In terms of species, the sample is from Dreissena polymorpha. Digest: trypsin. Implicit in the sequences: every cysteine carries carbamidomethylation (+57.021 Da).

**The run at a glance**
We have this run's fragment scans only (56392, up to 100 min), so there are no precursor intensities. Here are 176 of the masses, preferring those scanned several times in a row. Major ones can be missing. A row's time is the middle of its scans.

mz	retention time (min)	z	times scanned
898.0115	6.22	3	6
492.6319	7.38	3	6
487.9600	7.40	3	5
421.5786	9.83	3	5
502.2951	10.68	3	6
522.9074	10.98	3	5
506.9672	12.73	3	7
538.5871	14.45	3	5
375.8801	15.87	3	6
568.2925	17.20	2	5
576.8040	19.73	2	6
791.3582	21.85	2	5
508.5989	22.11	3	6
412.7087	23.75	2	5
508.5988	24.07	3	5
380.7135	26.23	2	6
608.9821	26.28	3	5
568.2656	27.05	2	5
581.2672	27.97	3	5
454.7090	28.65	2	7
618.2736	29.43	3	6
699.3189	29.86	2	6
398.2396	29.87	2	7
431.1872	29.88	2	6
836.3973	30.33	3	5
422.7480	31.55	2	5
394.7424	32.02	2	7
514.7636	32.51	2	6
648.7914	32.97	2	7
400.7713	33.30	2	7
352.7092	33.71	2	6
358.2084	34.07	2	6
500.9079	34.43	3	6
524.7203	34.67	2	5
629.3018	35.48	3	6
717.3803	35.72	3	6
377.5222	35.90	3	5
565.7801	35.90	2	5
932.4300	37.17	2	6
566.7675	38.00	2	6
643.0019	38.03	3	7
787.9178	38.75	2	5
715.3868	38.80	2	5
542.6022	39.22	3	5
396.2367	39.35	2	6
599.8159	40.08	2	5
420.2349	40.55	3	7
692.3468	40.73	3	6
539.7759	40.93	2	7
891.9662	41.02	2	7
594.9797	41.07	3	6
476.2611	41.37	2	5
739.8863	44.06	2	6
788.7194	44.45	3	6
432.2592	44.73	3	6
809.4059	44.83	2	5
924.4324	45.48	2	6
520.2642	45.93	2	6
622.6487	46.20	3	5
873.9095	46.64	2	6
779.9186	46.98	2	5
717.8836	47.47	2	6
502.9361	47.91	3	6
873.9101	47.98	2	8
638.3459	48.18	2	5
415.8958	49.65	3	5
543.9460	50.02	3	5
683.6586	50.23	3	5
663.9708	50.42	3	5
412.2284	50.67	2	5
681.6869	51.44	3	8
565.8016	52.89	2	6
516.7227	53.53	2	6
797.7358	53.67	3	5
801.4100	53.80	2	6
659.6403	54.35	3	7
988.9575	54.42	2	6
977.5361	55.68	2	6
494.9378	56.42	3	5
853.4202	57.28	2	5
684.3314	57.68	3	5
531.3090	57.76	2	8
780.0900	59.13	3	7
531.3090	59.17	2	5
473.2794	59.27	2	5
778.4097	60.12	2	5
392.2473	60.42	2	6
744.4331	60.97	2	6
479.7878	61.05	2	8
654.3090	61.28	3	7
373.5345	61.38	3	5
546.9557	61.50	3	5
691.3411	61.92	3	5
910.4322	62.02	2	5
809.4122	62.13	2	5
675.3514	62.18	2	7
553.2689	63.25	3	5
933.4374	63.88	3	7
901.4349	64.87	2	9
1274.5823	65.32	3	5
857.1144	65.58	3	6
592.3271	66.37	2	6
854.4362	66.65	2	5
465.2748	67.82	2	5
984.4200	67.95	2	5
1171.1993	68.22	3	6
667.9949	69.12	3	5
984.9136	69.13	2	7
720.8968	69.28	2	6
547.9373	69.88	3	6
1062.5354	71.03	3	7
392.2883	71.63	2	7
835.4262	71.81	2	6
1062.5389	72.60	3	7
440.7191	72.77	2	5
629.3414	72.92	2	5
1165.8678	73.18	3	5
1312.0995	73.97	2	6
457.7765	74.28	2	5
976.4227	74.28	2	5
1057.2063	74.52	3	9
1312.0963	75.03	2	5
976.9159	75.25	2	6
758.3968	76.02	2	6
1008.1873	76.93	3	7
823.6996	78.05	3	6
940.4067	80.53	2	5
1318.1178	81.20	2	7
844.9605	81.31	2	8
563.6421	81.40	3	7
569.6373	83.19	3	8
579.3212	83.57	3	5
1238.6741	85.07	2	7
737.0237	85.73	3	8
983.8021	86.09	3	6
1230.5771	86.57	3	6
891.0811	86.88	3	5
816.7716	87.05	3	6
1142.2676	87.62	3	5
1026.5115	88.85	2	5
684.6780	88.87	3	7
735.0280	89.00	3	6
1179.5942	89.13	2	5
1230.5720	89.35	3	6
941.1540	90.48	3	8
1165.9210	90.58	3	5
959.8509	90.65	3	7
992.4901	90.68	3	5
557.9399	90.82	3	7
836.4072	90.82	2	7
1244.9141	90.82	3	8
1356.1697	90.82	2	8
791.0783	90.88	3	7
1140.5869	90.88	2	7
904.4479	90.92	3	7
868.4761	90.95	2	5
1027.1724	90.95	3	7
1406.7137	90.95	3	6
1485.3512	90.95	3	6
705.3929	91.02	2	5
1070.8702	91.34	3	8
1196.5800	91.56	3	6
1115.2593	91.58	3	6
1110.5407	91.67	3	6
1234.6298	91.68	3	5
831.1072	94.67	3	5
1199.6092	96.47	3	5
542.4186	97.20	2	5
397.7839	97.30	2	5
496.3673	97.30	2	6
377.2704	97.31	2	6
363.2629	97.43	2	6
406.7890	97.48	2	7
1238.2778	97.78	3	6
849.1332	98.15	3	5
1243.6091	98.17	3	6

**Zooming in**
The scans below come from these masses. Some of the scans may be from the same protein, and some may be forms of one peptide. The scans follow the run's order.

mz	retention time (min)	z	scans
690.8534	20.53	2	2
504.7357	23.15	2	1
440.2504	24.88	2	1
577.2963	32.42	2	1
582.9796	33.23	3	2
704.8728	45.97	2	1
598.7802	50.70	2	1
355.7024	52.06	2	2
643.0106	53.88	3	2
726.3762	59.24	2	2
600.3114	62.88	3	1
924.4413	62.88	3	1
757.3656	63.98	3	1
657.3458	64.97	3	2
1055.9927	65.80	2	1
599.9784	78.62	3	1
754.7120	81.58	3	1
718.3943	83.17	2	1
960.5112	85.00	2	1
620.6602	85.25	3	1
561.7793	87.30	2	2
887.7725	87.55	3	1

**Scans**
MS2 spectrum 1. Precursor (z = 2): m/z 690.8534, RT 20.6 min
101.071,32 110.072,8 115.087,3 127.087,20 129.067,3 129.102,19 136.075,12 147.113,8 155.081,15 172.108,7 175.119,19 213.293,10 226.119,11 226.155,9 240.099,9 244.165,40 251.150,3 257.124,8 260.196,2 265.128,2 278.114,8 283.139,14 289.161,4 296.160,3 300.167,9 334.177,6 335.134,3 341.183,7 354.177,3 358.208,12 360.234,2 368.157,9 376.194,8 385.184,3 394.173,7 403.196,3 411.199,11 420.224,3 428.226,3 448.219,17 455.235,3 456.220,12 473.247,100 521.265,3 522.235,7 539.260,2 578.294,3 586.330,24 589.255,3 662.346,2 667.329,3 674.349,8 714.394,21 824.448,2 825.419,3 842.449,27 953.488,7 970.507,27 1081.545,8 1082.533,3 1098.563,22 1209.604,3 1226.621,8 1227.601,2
Explained peaks:
  101.071 imm(Q)
  127.087 a2
  155.081 b2
  175.119 y1
  226.119 int. PQ
  257.124 int. QQ
  265.128 b3-H2O
  283.139 b3
  289.161 y2
  354.177 int. PQQ
  376.194 y3
  385.184 int. QQQ
  394.173 b4-NH3
  411.199 b4
  455.235 y4-H2O
  456.220 y4-NH3
  473.247 y4
  522.235 b5-NH3
  539.260 b5
  586.330 y5
  662.346 y11²⁺
  714.394 y6
  824.448 y7-H2O
  825.419 y7-NH3
  842.449 y7
  953.488 y8-NH3
  970.507 y8
  1081.545 y9-NH3
  1098.563 y9
  1209.604 y10-NH3
  1226.621 y10
Likeliest peptide: GPQQQQQLPSNR - very strong, 99%

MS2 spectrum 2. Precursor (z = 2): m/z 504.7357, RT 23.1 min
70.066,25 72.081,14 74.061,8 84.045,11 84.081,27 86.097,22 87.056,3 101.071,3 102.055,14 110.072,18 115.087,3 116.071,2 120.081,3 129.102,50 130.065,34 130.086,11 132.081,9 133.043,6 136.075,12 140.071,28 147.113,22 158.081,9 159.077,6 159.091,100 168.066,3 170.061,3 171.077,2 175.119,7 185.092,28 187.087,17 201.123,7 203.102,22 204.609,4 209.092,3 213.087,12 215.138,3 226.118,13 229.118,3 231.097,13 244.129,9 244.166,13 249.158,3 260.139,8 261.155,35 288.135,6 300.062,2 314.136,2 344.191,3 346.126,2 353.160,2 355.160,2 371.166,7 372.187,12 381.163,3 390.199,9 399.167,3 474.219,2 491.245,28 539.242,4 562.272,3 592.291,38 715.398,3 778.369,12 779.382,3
Explained peaks:
  74.061 imm(T)
  84.045 imm(E-H2O)
  84.081 imm(K-NH3)
  87.056 imm(N)
  102.055 a1
  129.102 y1-H2O
  130.086 y1-NH3
  147.113 y1
  159.091 imm(W)
  203.102 a2
  213.087 b2-H2O
  231.097 b2
  244.129 y2-NH3
  261.155 y2
  288.135 y5-NH3²⁺
  372.187 y3-H2O
  390.199 y3
  399.167 b3-H2O
  474.219 y4-NH3
  491.245 y4
  592.291 y5
  778.369 y6
Likeliest peptide: ETWTTENK - very strong, 99%

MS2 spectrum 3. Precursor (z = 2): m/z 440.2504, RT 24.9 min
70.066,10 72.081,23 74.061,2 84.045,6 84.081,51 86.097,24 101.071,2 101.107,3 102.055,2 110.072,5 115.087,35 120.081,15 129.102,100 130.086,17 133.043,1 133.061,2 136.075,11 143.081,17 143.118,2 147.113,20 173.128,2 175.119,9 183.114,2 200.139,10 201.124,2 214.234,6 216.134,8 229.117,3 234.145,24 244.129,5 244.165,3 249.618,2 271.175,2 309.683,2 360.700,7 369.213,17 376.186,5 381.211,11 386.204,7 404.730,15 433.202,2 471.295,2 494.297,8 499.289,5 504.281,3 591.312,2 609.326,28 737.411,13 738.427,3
Explained peaks:
  84.081 imm(K-NH3)
  86.097 imm(L/I)
  101.107 imm(K)
  115.087 a2
  120.081 imm(F)
  129.102 y1-H2O
  130.086 y1-NH3
  143.081 b2
  147.113 y1
  200.139 int. AK
  201.124 int. DL-CO
  216.134 y2-H2O
  229.117 int. DL
  234.145 y2
  244.129 int. KD
  271.175 b3
  360.700 y6-NH3²⁺
  369.213 y6²⁺
  376.186 int. DLF
  381.211 y3
  386.204 b4
  404.730 y7²⁺
  471.295 a5
  494.297 y4
  499.289 b5
  504.281 int. KDLF
  591.312 y5-H2O
  609.326 y5
  737.411 y6
Likeliest peptide: AAKDLFSK - very strong, 99%

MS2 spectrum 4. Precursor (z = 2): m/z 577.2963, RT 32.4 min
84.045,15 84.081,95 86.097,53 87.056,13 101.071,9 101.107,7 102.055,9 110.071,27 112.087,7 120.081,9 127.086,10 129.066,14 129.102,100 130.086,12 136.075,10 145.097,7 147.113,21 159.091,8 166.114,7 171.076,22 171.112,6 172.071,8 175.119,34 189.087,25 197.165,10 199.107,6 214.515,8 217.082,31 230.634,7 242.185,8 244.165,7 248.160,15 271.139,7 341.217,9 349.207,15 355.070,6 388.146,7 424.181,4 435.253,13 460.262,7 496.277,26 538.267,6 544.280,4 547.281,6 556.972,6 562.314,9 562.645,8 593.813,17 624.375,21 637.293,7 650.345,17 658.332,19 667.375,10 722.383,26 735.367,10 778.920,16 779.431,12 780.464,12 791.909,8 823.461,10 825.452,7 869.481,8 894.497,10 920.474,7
Explained peaks:
  84.081 imm(K-NH3)
  87.056 imm(N)
  101.107 imm(K)
  120.081 imm(F)
  129.102 y1-H2O
  130.086 y1-NH3
  147.113 y1
  189.087 a2
  217.082 b2
  248.160 y2
  271.139 int. NGV
  349.207 y3
  388.146 b4
  496.277 y4
  650.345 y5-NH3
  667.375 y5
  823.461 y7
  920.474 y8-NH3
Likeliest peptide: TDNGVK(carb)FTTK - strong, 90%

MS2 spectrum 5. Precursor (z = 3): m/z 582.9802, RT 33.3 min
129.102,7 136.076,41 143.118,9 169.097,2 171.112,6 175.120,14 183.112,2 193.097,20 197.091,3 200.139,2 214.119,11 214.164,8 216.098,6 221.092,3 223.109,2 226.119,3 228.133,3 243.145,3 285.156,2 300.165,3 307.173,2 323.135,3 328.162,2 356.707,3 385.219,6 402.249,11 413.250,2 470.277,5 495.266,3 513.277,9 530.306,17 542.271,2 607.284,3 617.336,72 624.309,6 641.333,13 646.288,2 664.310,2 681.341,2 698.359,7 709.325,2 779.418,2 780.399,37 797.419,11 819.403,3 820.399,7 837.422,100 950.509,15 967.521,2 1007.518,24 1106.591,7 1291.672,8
Explained peaks:
  136.076 imm(Y)
  143.118 int. GL-CO
  171.112 int. GL
  175.120 y1
  193.097 int. GY-CO
  197.091 b2-NH3
  200.139 int. QV-CO
  214.119 b2
  216.098 int. SQ
  221.092 int. GY
  228.133 int. QV
  243.145 int. NK
  285.156 int. GQV
  300.165 a3
  328.162 b3
  385.219 y3-NH3
  402.249 y3
  413.250 int. KGQV
  495.266 b5-H2O
  513.277 b5
  530.306 y4
  617.336 y5
  624.309 b6-NH3
  641.333 b6
  779.418 b8-H2O
  780.399 y6
  797.419 b8
  819.403 y7-H2O
  820.399 y7-NH3
  837.422 y7
  950.509 y8
  967.521 b10
  1007.518 y9
  1106.591 y10
  1291.672 y12
Likeliest peptide: VNNKGQVGLGYSQNIR - very strong, 99%

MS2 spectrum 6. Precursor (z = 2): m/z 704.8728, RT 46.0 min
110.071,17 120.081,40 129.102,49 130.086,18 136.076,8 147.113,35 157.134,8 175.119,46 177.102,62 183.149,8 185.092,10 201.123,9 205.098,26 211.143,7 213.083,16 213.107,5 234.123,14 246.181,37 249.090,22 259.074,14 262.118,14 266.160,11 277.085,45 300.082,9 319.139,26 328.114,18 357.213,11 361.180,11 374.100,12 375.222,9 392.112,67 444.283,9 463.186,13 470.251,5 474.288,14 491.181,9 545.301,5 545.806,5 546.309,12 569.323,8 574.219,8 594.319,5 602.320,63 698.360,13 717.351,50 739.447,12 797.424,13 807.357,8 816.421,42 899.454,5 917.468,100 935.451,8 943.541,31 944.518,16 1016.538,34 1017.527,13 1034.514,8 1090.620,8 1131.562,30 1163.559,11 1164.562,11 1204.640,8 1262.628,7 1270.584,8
Explained peaks:
  110.071 imm(H)
  120.081 imm(F)
  129.102 y1-H2O
  130.086 y1-NH3
  147.113 y1
  177.102 a2
  205.098 b2
  246.181 y2
  319.139 b3
  357.213 y3-H2O
  375.222 y3
  470.251 int. GFHK
  474.288 y4
  545.806 y9²⁺
  594.319 y10-NH3²⁺
  739.447 y6
  807.357 b7
  935.451 b8
  943.541 y8
  1034.514 b9
  1163.559 b10
  1164.562 b10+i
  1204.640 y10
  1262.628 b11
Likeliest peptide: GFNFGFHKVEVK - very strong, 99%
Probable second peptide in the scan: M(ox)EDVTVDGALADR, charge 2, m/z 704.32; its peaks: y1 175.119, b2 277.085, y3 361.180, b3 392.112, b4 491.181, y5 545.301, y7 717.351, y8 816.421, y9 917.468, y10 1016.538, y11 1131.562

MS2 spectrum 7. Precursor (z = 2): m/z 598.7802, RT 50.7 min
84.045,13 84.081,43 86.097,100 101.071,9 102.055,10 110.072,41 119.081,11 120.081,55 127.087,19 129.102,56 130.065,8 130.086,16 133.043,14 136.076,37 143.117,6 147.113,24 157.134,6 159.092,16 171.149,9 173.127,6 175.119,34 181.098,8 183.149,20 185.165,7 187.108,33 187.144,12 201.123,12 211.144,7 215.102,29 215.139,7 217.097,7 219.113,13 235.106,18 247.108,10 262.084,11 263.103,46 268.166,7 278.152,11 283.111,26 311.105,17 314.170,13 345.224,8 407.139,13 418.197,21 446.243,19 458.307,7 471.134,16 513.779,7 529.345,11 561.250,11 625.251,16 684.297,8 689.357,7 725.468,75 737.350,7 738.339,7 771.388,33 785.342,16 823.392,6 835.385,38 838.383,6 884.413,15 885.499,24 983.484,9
Explained peaks:
  84.045 imm(E-H2O)
  84.081 imm(K-NH3)
  86.097 imm(L/I)
  102.055 imm(E)
  120.081 imm(F)
  129.102 y1-H2O
  130.086 y1-NH3
  147.113 y1
  235.106 a2
  263.103 b2
  418.197 y7²⁺
  561.250 y5-CH4SO
  625.251 y5
  738.339 y6
  771.388 y7-CH4SO
  835.385 y7
Likeliest peptide: FDVPISDM(ox)EK - very strong, 99%

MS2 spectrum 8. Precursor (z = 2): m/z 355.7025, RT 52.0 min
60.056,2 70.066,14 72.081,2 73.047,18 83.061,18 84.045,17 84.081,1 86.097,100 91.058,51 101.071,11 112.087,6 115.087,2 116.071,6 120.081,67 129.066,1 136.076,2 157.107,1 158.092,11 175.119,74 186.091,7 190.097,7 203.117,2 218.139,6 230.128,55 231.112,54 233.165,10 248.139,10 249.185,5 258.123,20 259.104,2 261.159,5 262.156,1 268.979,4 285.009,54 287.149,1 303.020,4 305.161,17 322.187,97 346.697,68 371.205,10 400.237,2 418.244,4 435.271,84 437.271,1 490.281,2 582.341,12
Explained peaks: -
Likeliest peptide: unknown

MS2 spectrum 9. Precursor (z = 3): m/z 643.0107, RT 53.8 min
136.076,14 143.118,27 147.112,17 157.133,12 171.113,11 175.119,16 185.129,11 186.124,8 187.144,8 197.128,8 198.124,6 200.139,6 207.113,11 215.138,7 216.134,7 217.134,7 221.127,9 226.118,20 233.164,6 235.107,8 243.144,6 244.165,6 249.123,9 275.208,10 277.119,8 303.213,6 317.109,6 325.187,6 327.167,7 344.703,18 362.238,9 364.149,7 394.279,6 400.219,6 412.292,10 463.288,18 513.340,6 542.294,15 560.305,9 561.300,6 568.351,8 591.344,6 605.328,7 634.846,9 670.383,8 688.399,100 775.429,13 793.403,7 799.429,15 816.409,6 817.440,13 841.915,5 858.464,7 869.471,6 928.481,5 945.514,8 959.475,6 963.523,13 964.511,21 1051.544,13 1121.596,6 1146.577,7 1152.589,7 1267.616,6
Explained peaks:
  143.118 a2
  147.112 y1
  171.113 b2
  187.144 int. LT-CO
  197.128 int. LT-H2O
  198.124 int. PQ-CO
  207.113 int. SF-CO
  215.138 int. LT
  216.134 int. SK
  221.127 int. TF-CO
  226.118 int. PQ
  235.107 int. SF
  249.123 int. TF
  275.208 y2
  277.119 int. FE
  327.167 int. PQT
  344.703 y6²⁺
  362.238 y3
  364.149 int. TFD
  394.279 b4-H2O
  400.219 y7-H2O²⁺
  412.292 b4
  463.288 y4
  513.340 b5
  542.294 int. PQTSK
  591.344 y5
  670.383 y6-H2O
  688.399 y6
  775.429 b7
  799.429 y7-H2O
  817.440 y7
  858.464 b8-H2O
  963.523 b9
  964.511 y8
  1051.544 y9
  1152.589 y10
  1267.616 y11
Likeliest peptide: GLKLTFDTSFEPQTSKK - very strong, 99%

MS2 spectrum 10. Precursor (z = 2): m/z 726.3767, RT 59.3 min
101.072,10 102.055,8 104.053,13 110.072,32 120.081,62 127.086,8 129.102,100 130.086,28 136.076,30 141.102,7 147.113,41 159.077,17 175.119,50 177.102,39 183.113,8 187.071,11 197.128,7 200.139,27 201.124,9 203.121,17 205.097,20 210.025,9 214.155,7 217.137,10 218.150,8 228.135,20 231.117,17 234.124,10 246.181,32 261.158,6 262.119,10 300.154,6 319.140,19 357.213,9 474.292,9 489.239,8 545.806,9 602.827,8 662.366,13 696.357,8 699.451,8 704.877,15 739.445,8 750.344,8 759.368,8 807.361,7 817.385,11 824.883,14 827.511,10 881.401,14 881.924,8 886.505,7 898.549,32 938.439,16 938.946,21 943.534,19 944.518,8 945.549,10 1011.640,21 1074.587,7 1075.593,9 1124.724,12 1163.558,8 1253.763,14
Explained peaks: -
Likeliest peptide: unidentified

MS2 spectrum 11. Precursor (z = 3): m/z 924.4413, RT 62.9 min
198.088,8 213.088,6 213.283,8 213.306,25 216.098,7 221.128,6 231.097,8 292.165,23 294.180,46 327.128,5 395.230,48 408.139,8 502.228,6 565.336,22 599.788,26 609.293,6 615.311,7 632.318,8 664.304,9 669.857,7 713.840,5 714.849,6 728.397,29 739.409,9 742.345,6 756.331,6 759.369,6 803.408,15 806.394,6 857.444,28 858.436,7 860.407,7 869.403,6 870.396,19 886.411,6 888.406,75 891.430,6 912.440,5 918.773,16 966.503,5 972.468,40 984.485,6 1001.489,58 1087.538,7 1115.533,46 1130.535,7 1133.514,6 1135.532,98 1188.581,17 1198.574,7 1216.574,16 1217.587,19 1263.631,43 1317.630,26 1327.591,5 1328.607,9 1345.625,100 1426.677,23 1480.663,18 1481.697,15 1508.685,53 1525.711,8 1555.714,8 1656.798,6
Explained peaks:
  198.088 int. NT-H2O
  213.088 b2-H2O
  216.098 int. NT
  231.097 b2
  292.165 int. YK
  294.180 y2
  395.230 y3
  408.139 int. YDE
  502.228 b4
  565.336 y5
  599.788 b11-H2O²⁺
  615.311 b5
  632.318 y10²⁺
  664.304 b12-H2O²⁺
  713.840 y11²⁺
  728.397 y6
  742.345 b7-NH3
  759.369 b7
  857.444 y7
  860.407 a8
  870.396 b8-H2O
  888.406 b8
  891.430 b15-H2O²⁺
  918.773 precursor-NH3³⁺
  972.468 y8
  1001.489 b9
  1087.538 a10
  1115.533 b10
  1135.532 y9
  1188.581 a11
  1198.574 b11-H2O
  1216.574 b11
  1217.587 b11+i
  1263.631 y10
  1317.630 a12
  1328.607 b12-NH3
  1345.625 b12
  1426.677 y11
  1508.685 b13
  1555.714 y12
  1656.798 y13
Likeliest peptide: ETDRLSGELNTEYKYDEYGLTFK - very strong, 99%

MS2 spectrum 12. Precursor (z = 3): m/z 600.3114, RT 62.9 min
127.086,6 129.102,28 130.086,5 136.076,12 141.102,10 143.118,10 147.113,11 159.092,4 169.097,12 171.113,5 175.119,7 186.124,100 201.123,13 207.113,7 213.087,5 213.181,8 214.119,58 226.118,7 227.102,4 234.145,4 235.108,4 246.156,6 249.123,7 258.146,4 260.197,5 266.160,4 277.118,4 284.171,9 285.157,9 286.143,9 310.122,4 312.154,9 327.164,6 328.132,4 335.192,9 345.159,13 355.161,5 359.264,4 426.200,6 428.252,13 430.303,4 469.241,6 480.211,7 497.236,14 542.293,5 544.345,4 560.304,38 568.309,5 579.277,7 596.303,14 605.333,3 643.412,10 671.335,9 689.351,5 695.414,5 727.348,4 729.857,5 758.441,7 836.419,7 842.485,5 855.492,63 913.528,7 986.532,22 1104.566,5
Relative to scan 9, this peptide measures about 128.10 Da lighter. Shared peaks include that scan's b2 and y1. Moved by the same mass: that scan's y3 to 234.145 (y2 here), y4 to 335.192 (y3 here), y6 to 560.304 (y5 here), y7 to 689.351 (y6 here), y8 to 836.419 (y7 here).
Explained peaks:
  129.102 y1-H2O
  130.086 y1-NH3
  141.102 b3-H2O²⁺
  143.118 a2
  147.113 y1
  159.092 y3-H2O²⁺
  171.113 b2
  234.145 y2
  335.192 y3
  542.293 y5-H2O
  560.304 y5
  671.335 y6-H2O
  689.351 y6
  836.419 y7
Likeliest peptide: GLKLTFDTSFEPQTSK - strong, 90%
Probable second peptide in the scan: NVMPDVNAVLK, charge 2, m/z 600.33; its peaks: b2 214.119, y2 260.197, b3 345.159, y3 359.264, y4 430.303, y5 544.345, y6 643.412, y7 758.441, y8 855.492, y9 986.532

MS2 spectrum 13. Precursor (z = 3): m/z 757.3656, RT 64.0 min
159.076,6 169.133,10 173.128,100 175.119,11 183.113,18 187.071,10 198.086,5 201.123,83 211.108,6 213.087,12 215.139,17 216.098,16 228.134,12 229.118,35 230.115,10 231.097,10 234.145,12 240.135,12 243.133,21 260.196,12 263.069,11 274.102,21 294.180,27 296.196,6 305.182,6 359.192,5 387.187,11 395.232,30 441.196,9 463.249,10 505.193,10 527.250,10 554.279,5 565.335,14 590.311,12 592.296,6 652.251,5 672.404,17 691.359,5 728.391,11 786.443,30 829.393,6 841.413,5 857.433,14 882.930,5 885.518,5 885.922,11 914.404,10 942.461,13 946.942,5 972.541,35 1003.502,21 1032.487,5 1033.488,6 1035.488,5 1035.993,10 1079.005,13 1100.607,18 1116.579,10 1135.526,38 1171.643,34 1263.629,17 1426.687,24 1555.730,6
Compared with scan 11, the neutral mass is about 501.23 Da lighter. Shared peaks include that scan's y3, y5, y6, y7, y9, y10, y11 and y12. Shifted by that mass: scan 11's b8 to 387.187 (b4 here).
Explained peaks:
  159.076 int. GE-CO
  173.128 a2
  183.113 b2-H2O
  187.071 int. GE
  198.086 int. NT-H2O
  201.123 b2
  213.087 int. TE-H2O
  215.139 int. LT
  216.098 int. NT
  228.134 int. LN
  231.097 int. TE
  240.135 b3-H2O
  243.133 int. EL
  274.102 int. SGE
  294.180 y2
  359.192 a4
  387.187 b4
  395.232 y3
  565.335 y5
  728.391 y6
  857.433 y7
  885.922 y14²⁺
  942.461 y15²⁺
  1035.488 y17²⁺
  1035.993 y17²⁺+i
  1079.005 y18²⁺
  1135.526 y9
  1263.629 y10
  1426.687 y11
  1555.730 y12
Likeliest peptide: LSGELNTEYKYDEYGLTFK - very strong, 99%

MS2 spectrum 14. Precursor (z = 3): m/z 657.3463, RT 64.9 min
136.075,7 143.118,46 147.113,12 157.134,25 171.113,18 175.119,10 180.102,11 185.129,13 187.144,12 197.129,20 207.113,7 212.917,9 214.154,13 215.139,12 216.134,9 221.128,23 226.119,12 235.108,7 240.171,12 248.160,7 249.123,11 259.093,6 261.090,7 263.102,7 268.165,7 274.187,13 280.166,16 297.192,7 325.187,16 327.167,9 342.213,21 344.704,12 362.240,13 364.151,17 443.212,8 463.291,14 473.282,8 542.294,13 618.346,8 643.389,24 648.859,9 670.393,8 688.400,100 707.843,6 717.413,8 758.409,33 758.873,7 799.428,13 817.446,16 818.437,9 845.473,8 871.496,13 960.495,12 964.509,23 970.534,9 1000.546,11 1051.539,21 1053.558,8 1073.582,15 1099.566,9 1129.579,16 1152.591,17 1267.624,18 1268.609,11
Against scan 9, the neutral mass is about 43.01 Da heavier. The peaks in common include that scan's y4, y6, y6²⁺, y7, y8, y9, y10 and y11. Shifted by that mass: scan 9's b7 to 818.437.
Explained peaks:
  143.118 a2
  147.113 y1
  171.113 b2
  187.144 int. LT-CO
  197.129 int. LT-H2O
  207.113 int. SF-CO
  215.139 int. LT
  216.134 int. SK
  221.128 int. TF-CO
  226.119 int. PQ
  235.108 int. SF
  249.123 int. TF
  263.102 int. FD
  325.187 b3-NH3
  327.167 int. PQT
  342.213 b3
  344.704 y6²⁺
  362.240 y3
  364.151 int. TFD
  463.291 y4
  542.294 int. PQTSK
  670.393 y6-H2O
  688.400 y6
  707.843 y12²⁺
  799.428 y7-H2O
  817.446 y7
  818.437 b7
  964.509 y8
  1051.539 y9
  1152.591 y10
  1267.624 y11
Likeliest peptide: GLK(carb)LTFDTSFEPQTSKK - strong, 85%

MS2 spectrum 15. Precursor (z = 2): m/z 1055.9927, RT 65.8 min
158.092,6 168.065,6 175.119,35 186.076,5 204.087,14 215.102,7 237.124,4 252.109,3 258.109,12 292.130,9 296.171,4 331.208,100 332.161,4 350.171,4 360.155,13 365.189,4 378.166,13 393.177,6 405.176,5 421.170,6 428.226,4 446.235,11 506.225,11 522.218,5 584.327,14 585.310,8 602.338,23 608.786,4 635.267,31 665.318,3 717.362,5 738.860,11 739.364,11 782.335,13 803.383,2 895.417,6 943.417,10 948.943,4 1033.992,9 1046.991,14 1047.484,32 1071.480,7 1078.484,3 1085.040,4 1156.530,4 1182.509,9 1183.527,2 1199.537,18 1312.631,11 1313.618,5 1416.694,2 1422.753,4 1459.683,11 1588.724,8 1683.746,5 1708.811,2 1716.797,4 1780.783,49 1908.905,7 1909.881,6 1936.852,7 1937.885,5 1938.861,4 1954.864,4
Explained peaks:
  158.092 y1-NH3
  175.119 y1
  215.102 b2
  258.109 int. QE
  292.130 int. YQ
  331.208 y3
  350.171 a3
  360.155 b3-H2O
  378.166 b3
  393.177 int. TYQ
  405.176 int. QEF
  421.170 int. YQE
  428.226 y4-H2O
  446.235 y4
  506.225 b4
  522.218 int. TYQE
  584.327 y5-H2O
  585.310 y5-NH3
  602.338 y5
  608.786 y10²⁺
  635.267 b5
  717.362 y6
  738.860 y12²⁺
  739.364 y12²⁺+i
  782.335 b6
  803.383 y13²⁺
  895.417 b7
  943.417 y8-NH3
  948.943 y15²⁺
  1046.991 precursor-H2O²⁺
  1047.484 precursor-NH3²⁺
  1071.480 y9-NH3
  1199.537 y10-NH3
  1312.631 y11-NH3
  1459.683 y12-NH3
  1588.724 y13-NH3
  1716.797 y14-NH3
  1780.783 b14
  1936.852 b16
Likeliest peptide: (ac)-ATYQEFIQQNEDRDGVR - very strong, 99%

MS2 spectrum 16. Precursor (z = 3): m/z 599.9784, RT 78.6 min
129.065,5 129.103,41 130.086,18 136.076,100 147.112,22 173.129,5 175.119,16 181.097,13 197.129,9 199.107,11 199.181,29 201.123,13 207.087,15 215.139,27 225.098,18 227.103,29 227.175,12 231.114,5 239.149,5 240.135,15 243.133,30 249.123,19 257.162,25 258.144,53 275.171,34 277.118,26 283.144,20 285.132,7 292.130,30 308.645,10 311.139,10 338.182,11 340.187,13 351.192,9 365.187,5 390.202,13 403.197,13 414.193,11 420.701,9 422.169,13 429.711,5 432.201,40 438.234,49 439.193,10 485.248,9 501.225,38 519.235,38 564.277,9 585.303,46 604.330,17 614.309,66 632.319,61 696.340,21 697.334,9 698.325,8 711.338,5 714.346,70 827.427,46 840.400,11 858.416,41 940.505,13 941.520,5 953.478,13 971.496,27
Explained peaks:
  129.103 y1-H2O
  130.086 y1-NH3
  136.076 imm(Y)
  147.112 y1
  173.129 int. SL-CO
  199.107 int. PE-CO
  199.181 int. LI-CO
  201.123 int. SL
  207.087 int. HS-H2O
  215.139 int. EL-CO
  225.098 int. HS
  227.103 int. PE
  227.175 int. LI
  243.133 int. EL
  249.123 int. EF-CO
  257.162 y2-H2O
  258.144 y2-NH3
  275.171 y2
  277.118 int. EF
  283.144 int. FY-CO
  285.132 int. FH
  292.130 int. YQ
  311.139 int. FY
  338.182 int. HSL
  340.187 int. LPE
  365.187 b6²⁺
  390.202 int. IEF
  414.193 b3-H2O
  420.701 b7-H2O²⁺
  429.711 b7²⁺
  432.201 b3
  438.234 y3
  485.248 int. FHSL
  501.225 b4-H2O
  519.235 b4
  585.303 y4
  614.309 b5-H2O
  632.319 b5
  696.340 y5-H2O
  714.346 y5
  827.427 y6
  840.400 b7-H2O
  858.416 b7
  940.505 y7
  953.478 b8-H2O
  971.496 b8
Likeliest peptide: FFHSLPELIEFYQK - very strong, 99%

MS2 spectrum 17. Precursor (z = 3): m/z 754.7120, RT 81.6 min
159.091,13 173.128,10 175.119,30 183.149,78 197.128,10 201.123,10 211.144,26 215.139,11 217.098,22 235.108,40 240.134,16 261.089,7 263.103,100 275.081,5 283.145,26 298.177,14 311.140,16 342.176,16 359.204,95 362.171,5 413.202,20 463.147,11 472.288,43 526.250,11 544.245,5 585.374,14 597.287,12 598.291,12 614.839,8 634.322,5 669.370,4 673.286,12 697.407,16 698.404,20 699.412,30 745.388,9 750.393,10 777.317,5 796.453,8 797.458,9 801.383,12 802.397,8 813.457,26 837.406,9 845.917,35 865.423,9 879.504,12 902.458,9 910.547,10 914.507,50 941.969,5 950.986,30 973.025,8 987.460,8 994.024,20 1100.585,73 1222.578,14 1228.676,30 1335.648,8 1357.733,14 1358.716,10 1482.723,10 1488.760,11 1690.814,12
Against scan 7, the neutral mass is about 1065.57 Da heavier. The peaks in common include that scan's b2. Moved by the same mass, divided by the ion's charge: scan 7's y5 to 1690.814 (y14 here), y7²⁺ to 950.986 (y16²⁺ here).
Explained peaks:
  159.091 imm(W)
  173.128 int. IS-CO
  175.119 y1
  183.149 int. PI-CO
  197.128 int. VP
  201.123 int. IS
  211.144 int. PI
  235.108 a2
  261.089 int. ME
  263.103 b2
  298.177 int. PIS
  342.176 y3-NH3
  359.204 y3
  362.171 b3
  413.202 int. PISD
  463.147 int. SDME
  472.288 y4
  544.245 int. PISDM
  585.374 y5
  614.839 y10²⁺
  634.322 y16³⁺
  673.286 int. PISDME
  699.412 y6
  802.397 y13²⁺
  813.457 y7
  837.406 y14-NH3²⁺
  845.917 y14²⁺
  902.458 y15²⁺
  914.507 y8
  941.969 y16-H2O²⁺
  950.986 y16²⁺
  1100.585 y9
  1228.676 y10
  1357.733 y11
  1488.760 y12
  1690.814 y14
Likeliest peptide: FDVPISDMEKWTNNLLPSR - very strong, 99%

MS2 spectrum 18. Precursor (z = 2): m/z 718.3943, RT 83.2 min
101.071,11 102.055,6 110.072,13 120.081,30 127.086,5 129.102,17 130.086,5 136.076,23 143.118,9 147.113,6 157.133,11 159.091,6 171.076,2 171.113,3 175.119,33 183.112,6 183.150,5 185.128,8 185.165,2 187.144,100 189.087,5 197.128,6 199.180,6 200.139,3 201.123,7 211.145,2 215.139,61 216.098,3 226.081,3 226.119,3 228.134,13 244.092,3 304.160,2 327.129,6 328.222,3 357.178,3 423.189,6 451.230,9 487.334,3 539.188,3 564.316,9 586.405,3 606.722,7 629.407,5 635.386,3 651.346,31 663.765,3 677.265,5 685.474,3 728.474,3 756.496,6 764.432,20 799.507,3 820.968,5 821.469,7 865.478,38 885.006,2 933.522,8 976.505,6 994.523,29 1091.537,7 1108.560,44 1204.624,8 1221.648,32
Explained peaks:
  102.055 imm(E)
  120.081 imm(F)
  175.119 y1
  183.112 int. LS-H2O
  187.144 a2
  197.128 b2-H2O
  200.139 int. LN-CO
  201.123 int. LS
  215.139 b2
  216.098 int. NE-CO
  226.081 int. NE-H2O
  228.134 int. LN
  244.092 int. NE
  304.160 y2
  328.222 b3
  357.178 int. LNE
  451.230 y3
  564.316 y4
  651.346 y5
  764.432 y6
  865.478 y7
  976.505 y8-H2O
  994.523 y8
  1091.537 y9-NH3
  1108.560 y9
  1204.624 y10-NH3
  1221.648 y10
Likeliest peptide: TLLNETLSLFER - very strong, 99%

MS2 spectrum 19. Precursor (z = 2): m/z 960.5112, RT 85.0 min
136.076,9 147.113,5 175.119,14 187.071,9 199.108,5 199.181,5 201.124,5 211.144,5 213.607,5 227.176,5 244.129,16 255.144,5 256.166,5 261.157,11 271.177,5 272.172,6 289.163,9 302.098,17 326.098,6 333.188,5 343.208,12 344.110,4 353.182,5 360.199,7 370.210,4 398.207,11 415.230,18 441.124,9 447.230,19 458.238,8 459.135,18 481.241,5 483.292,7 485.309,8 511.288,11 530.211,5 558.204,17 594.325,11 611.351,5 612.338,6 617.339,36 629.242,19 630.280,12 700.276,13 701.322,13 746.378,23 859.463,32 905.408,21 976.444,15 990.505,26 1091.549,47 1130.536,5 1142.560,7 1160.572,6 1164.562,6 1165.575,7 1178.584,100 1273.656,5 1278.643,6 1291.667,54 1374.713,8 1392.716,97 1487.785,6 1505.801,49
Explained peaks:
  175.119 y1
  187.071 int. EG
  201.124 int. LS
  244.129 b3
  271.177 int. VK(carb)
  289.163 y3
  360.199 y4
  398.207 b4-NH3
  415.230 b4
  447.230 y5
  485.309 int. VK(carb)LT
  511.288 b5-NH3
  611.351 b6-H2O
  612.338 b6-NH3
  617.339 y7
  746.378 y8
  859.463 y9
  990.505 y10
  1091.549 y11
  1160.572 y12-H2O
  1178.584 y12
  1273.656 y13-H2O
  1291.667 y13
  1374.713 y14-H2O
  1392.716 y14
  1487.785 y15-H2O
  1505.801 y15
Likeliest peptide: SGVK(carb)LTLSTMLEGLSAGGR - strong, 90%

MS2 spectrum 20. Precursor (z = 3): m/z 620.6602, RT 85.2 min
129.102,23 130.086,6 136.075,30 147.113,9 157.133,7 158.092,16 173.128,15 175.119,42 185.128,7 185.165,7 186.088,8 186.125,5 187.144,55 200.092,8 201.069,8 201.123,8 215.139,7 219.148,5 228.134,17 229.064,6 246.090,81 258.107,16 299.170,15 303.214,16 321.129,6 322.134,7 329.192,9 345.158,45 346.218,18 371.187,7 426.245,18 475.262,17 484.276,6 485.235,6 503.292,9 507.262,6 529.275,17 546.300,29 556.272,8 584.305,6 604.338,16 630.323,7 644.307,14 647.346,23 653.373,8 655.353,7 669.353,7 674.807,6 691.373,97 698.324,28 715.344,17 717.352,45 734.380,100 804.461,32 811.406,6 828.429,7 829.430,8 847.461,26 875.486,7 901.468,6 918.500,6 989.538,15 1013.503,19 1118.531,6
Explained peaks:
  157.133 int. LA-CO
  158.092 y1-NH3
  173.128 int. IS-CO
  175.119 y1
  185.128 int. LA
  186.088 int. NA
  201.123 int. IS
  228.134 int. LN
  229.064 b2-NH3
  246.090 b2
  258.107 int. ADA
  299.170 int. ALN
  329.192 y2-NH3
  345.158 b3
  346.218 y2
  475.262 y3
  529.275 b5
  546.300 y4
  630.323 y5-NH3
  644.307 b6
  647.346 y5
  698.324 b7-NH3
  715.344 b7
  717.352 y6-NH3
  734.380 y6
  811.406 b8-NH3
  828.429 b8
  847.461 y7
  901.468 y8-NH3
  918.500 y8
  1013.503 b10
Likeliest peptide: MNVLADALNAISTAEK(carb)R - strong, 90%

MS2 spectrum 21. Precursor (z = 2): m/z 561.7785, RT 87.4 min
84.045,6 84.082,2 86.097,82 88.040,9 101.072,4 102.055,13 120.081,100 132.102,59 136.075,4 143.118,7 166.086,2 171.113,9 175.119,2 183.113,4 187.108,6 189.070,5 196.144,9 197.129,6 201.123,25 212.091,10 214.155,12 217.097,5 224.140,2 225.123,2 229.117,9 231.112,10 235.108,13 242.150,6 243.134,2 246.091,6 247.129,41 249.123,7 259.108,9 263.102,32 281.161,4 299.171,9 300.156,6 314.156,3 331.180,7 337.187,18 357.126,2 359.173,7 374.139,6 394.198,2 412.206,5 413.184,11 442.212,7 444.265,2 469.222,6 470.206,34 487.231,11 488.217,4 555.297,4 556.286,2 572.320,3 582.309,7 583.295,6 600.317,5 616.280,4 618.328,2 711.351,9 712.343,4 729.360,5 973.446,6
Explained peaks:
  84.045 imm(E-H2O)
  86.097 imm(L/I)
  88.040 imm(D)
  101.072 a1
  102.055 imm(E)
  120.081 imm(F)
  132.102 y1
  143.118 int. IG-CO
  171.113 int. IG
  189.070 int. GM
  214.155 a2
  224.140 b2-H2O
  225.123 b2-NH3
  229.117 y2-H2O
  235.108 int. FD-CO
  242.150 b2
  243.134 int. LE
  246.091 int. GMG
  247.129 y2
  263.102 int. FD
  281.161 b3-H2O
  299.171 b3
  300.156 int. GLE
  359.173 int. IGMG
  394.198 y3
  413.184 b4-NH3
  469.222 b5-H2O
  470.206 b5-NH3
  487.231 b5
  572.320 a6
  582.309 b6-H2O
  583.295 b6-NH3
  600.317 b6
  711.351 b7-H2O
  729.360 b7
  973.446 b9-H2O
Likeliest peptide: QIGMGLEFDL - very strong, 99%

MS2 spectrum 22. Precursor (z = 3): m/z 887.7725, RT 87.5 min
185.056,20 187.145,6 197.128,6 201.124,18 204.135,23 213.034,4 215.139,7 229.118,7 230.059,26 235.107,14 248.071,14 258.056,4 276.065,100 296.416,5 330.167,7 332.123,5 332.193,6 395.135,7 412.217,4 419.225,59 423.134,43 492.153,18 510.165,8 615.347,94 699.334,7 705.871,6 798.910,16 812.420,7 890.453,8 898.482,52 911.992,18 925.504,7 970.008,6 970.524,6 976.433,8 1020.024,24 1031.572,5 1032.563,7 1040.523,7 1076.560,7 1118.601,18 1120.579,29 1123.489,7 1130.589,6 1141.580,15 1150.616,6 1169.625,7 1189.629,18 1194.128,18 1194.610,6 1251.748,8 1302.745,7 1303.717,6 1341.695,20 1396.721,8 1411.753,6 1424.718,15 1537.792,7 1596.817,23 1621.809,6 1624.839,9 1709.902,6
Explained peaks:
  187.145 int. LT-CO
  197.128 int. PV
  201.124 int. SL
  204.135 y2
  215.139 int. LT
  229.118 int. DL
  235.107 int. FS
  248.071 a2
  258.056 b2-H2O
  276.065 b2
  330.167 int. LTD
  332.193 y3
  395.135 a3
  412.217 int. PVSQ
  419.225 y4
  423.134 b3
  492.153 b4-H2O
  510.165 b4
  615.347 y6
  705.871 y12²⁺
  798.910 y14²⁺
  898.482 y8
  911.992 y16²⁺
  1020.024 y18²⁺
  1596.817 y14
  1709.902 y15
Likeliest peptide: CDFSLTDLLGELQRDPWPVSQGK - very strong, 99%

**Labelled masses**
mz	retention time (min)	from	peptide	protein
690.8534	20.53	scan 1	GPQQQQQLPSNR	Protein transport protein SEC23 (A0A9D4L8G5)
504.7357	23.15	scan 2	ETWTTENK	Voltage-dependent anion-selective channel protein 2 (A0A9D4DEK2)
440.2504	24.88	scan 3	AAKDLFSK	Voltage-dependent anion-selective channel protein 2 (A0A9D4DEK2)
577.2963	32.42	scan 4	TDNGVK(carb)FTTK	Voltage-dependent anion-selective channel protein 2 (A0A9D4DEK2)
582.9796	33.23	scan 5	VNNKGQVGLGYSQNIR	Voltage-dependent anion-selective channel protein 2 (A0A9D4DEK2)
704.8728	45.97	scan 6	GFNFGFHKVEVK	Voltage-dependent anion-selective channel protein 2 (A0A9D4DEK2)
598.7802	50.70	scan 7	FDVPISDM(ox)EK	40S ribosomal protein S15a (A0A9D4LNM8)
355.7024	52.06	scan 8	unknown	-
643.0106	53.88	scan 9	GLKLTFDTSFEPQTSKK	Voltage-dependent anion-selective channel protein 2 (A0A9D4DEK2)
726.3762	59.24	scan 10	unknown	-
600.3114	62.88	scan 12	GLKLTFDTSFEPQTSK	Voltage-dependent anion-selective channel protein 2 (A0A9D4DEK2)
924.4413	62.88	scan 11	ETDRLSGELNTEYKYDEYGLTFK	Voltage-dependent anion-selective channel protein 2 (A0A9D4DEK2)
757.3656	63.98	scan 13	LSGELNTEYKYDEYGLTFK	Voltage-dependent anion-selective channel protein 2 (A0A9D4DEK2)
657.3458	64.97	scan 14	GLK(carb)LTFDTSFEPQTSKK	Voltage-dependent anion-selective channel protein 2 (A0A9D4DEK2)
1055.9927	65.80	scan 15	(ac)-ATYQEFIQQNEDRDGVR	Protein transport protein SEC23 (A0A9D4L8G5)
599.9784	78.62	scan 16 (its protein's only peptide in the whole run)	FFHSLPELIEFYQK	SH2 domain-containing protein (A0A9D4F754) (rests on one peptide)
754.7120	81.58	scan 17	FDVPISDMEKWTNNLLPSR	40S ribosomal protein S15a (A0A9D4LNM8)
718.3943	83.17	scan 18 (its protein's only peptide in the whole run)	TLLNETLSLFER	Deoxyhypusine hydroxylase (A0A9D3YCI5) (rests on one peptide)
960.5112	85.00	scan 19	SGVK(carb)LTLSTMLEGLSAGGR	Voltage-dependent anion-selective channel protein 2 (A0A9D4DEK2)
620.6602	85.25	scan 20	MNVLADALNAISTAEK(carb)R	40S ribosomal protein S15a (A0A9D4LNM8)
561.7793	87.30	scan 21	QIGMGLEFDL	Voltage-dependent anion-selective channel protein 2 (A0A9D4DEK2)
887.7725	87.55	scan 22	CDFSLTDLLGELQRDPWPVSQGK	Protein transport protein SEC23 (A0A9D4L8G5)

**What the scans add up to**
- Scans 1, 15 and 22: 3 peptides of Protein transport protein SEC23 (DPMN_096295, A0A9D4L8G5). These scans cover residues 2-18, 219-230 and 238-260 of its 767 residues.
- Scans 2, 3, 4, 5, 6, 9, 11, 12, 13, 14, 19 and 21: 11 peptides of Voltage-dependent anion-selective channel protein 2 (DPMN_181893, A0A9D4DEK2). These scans cover residues 12-31, 34-43, 49-79, 93-109 and 236-280 of its 280 residues.
- Scans 7, 17 and 20: 3 peptides of 40S ribosomal protein S15a (DPMN_024297, A0A9D4LNM8). These scans cover residues 4-20 and 79-97 of its 130 residues.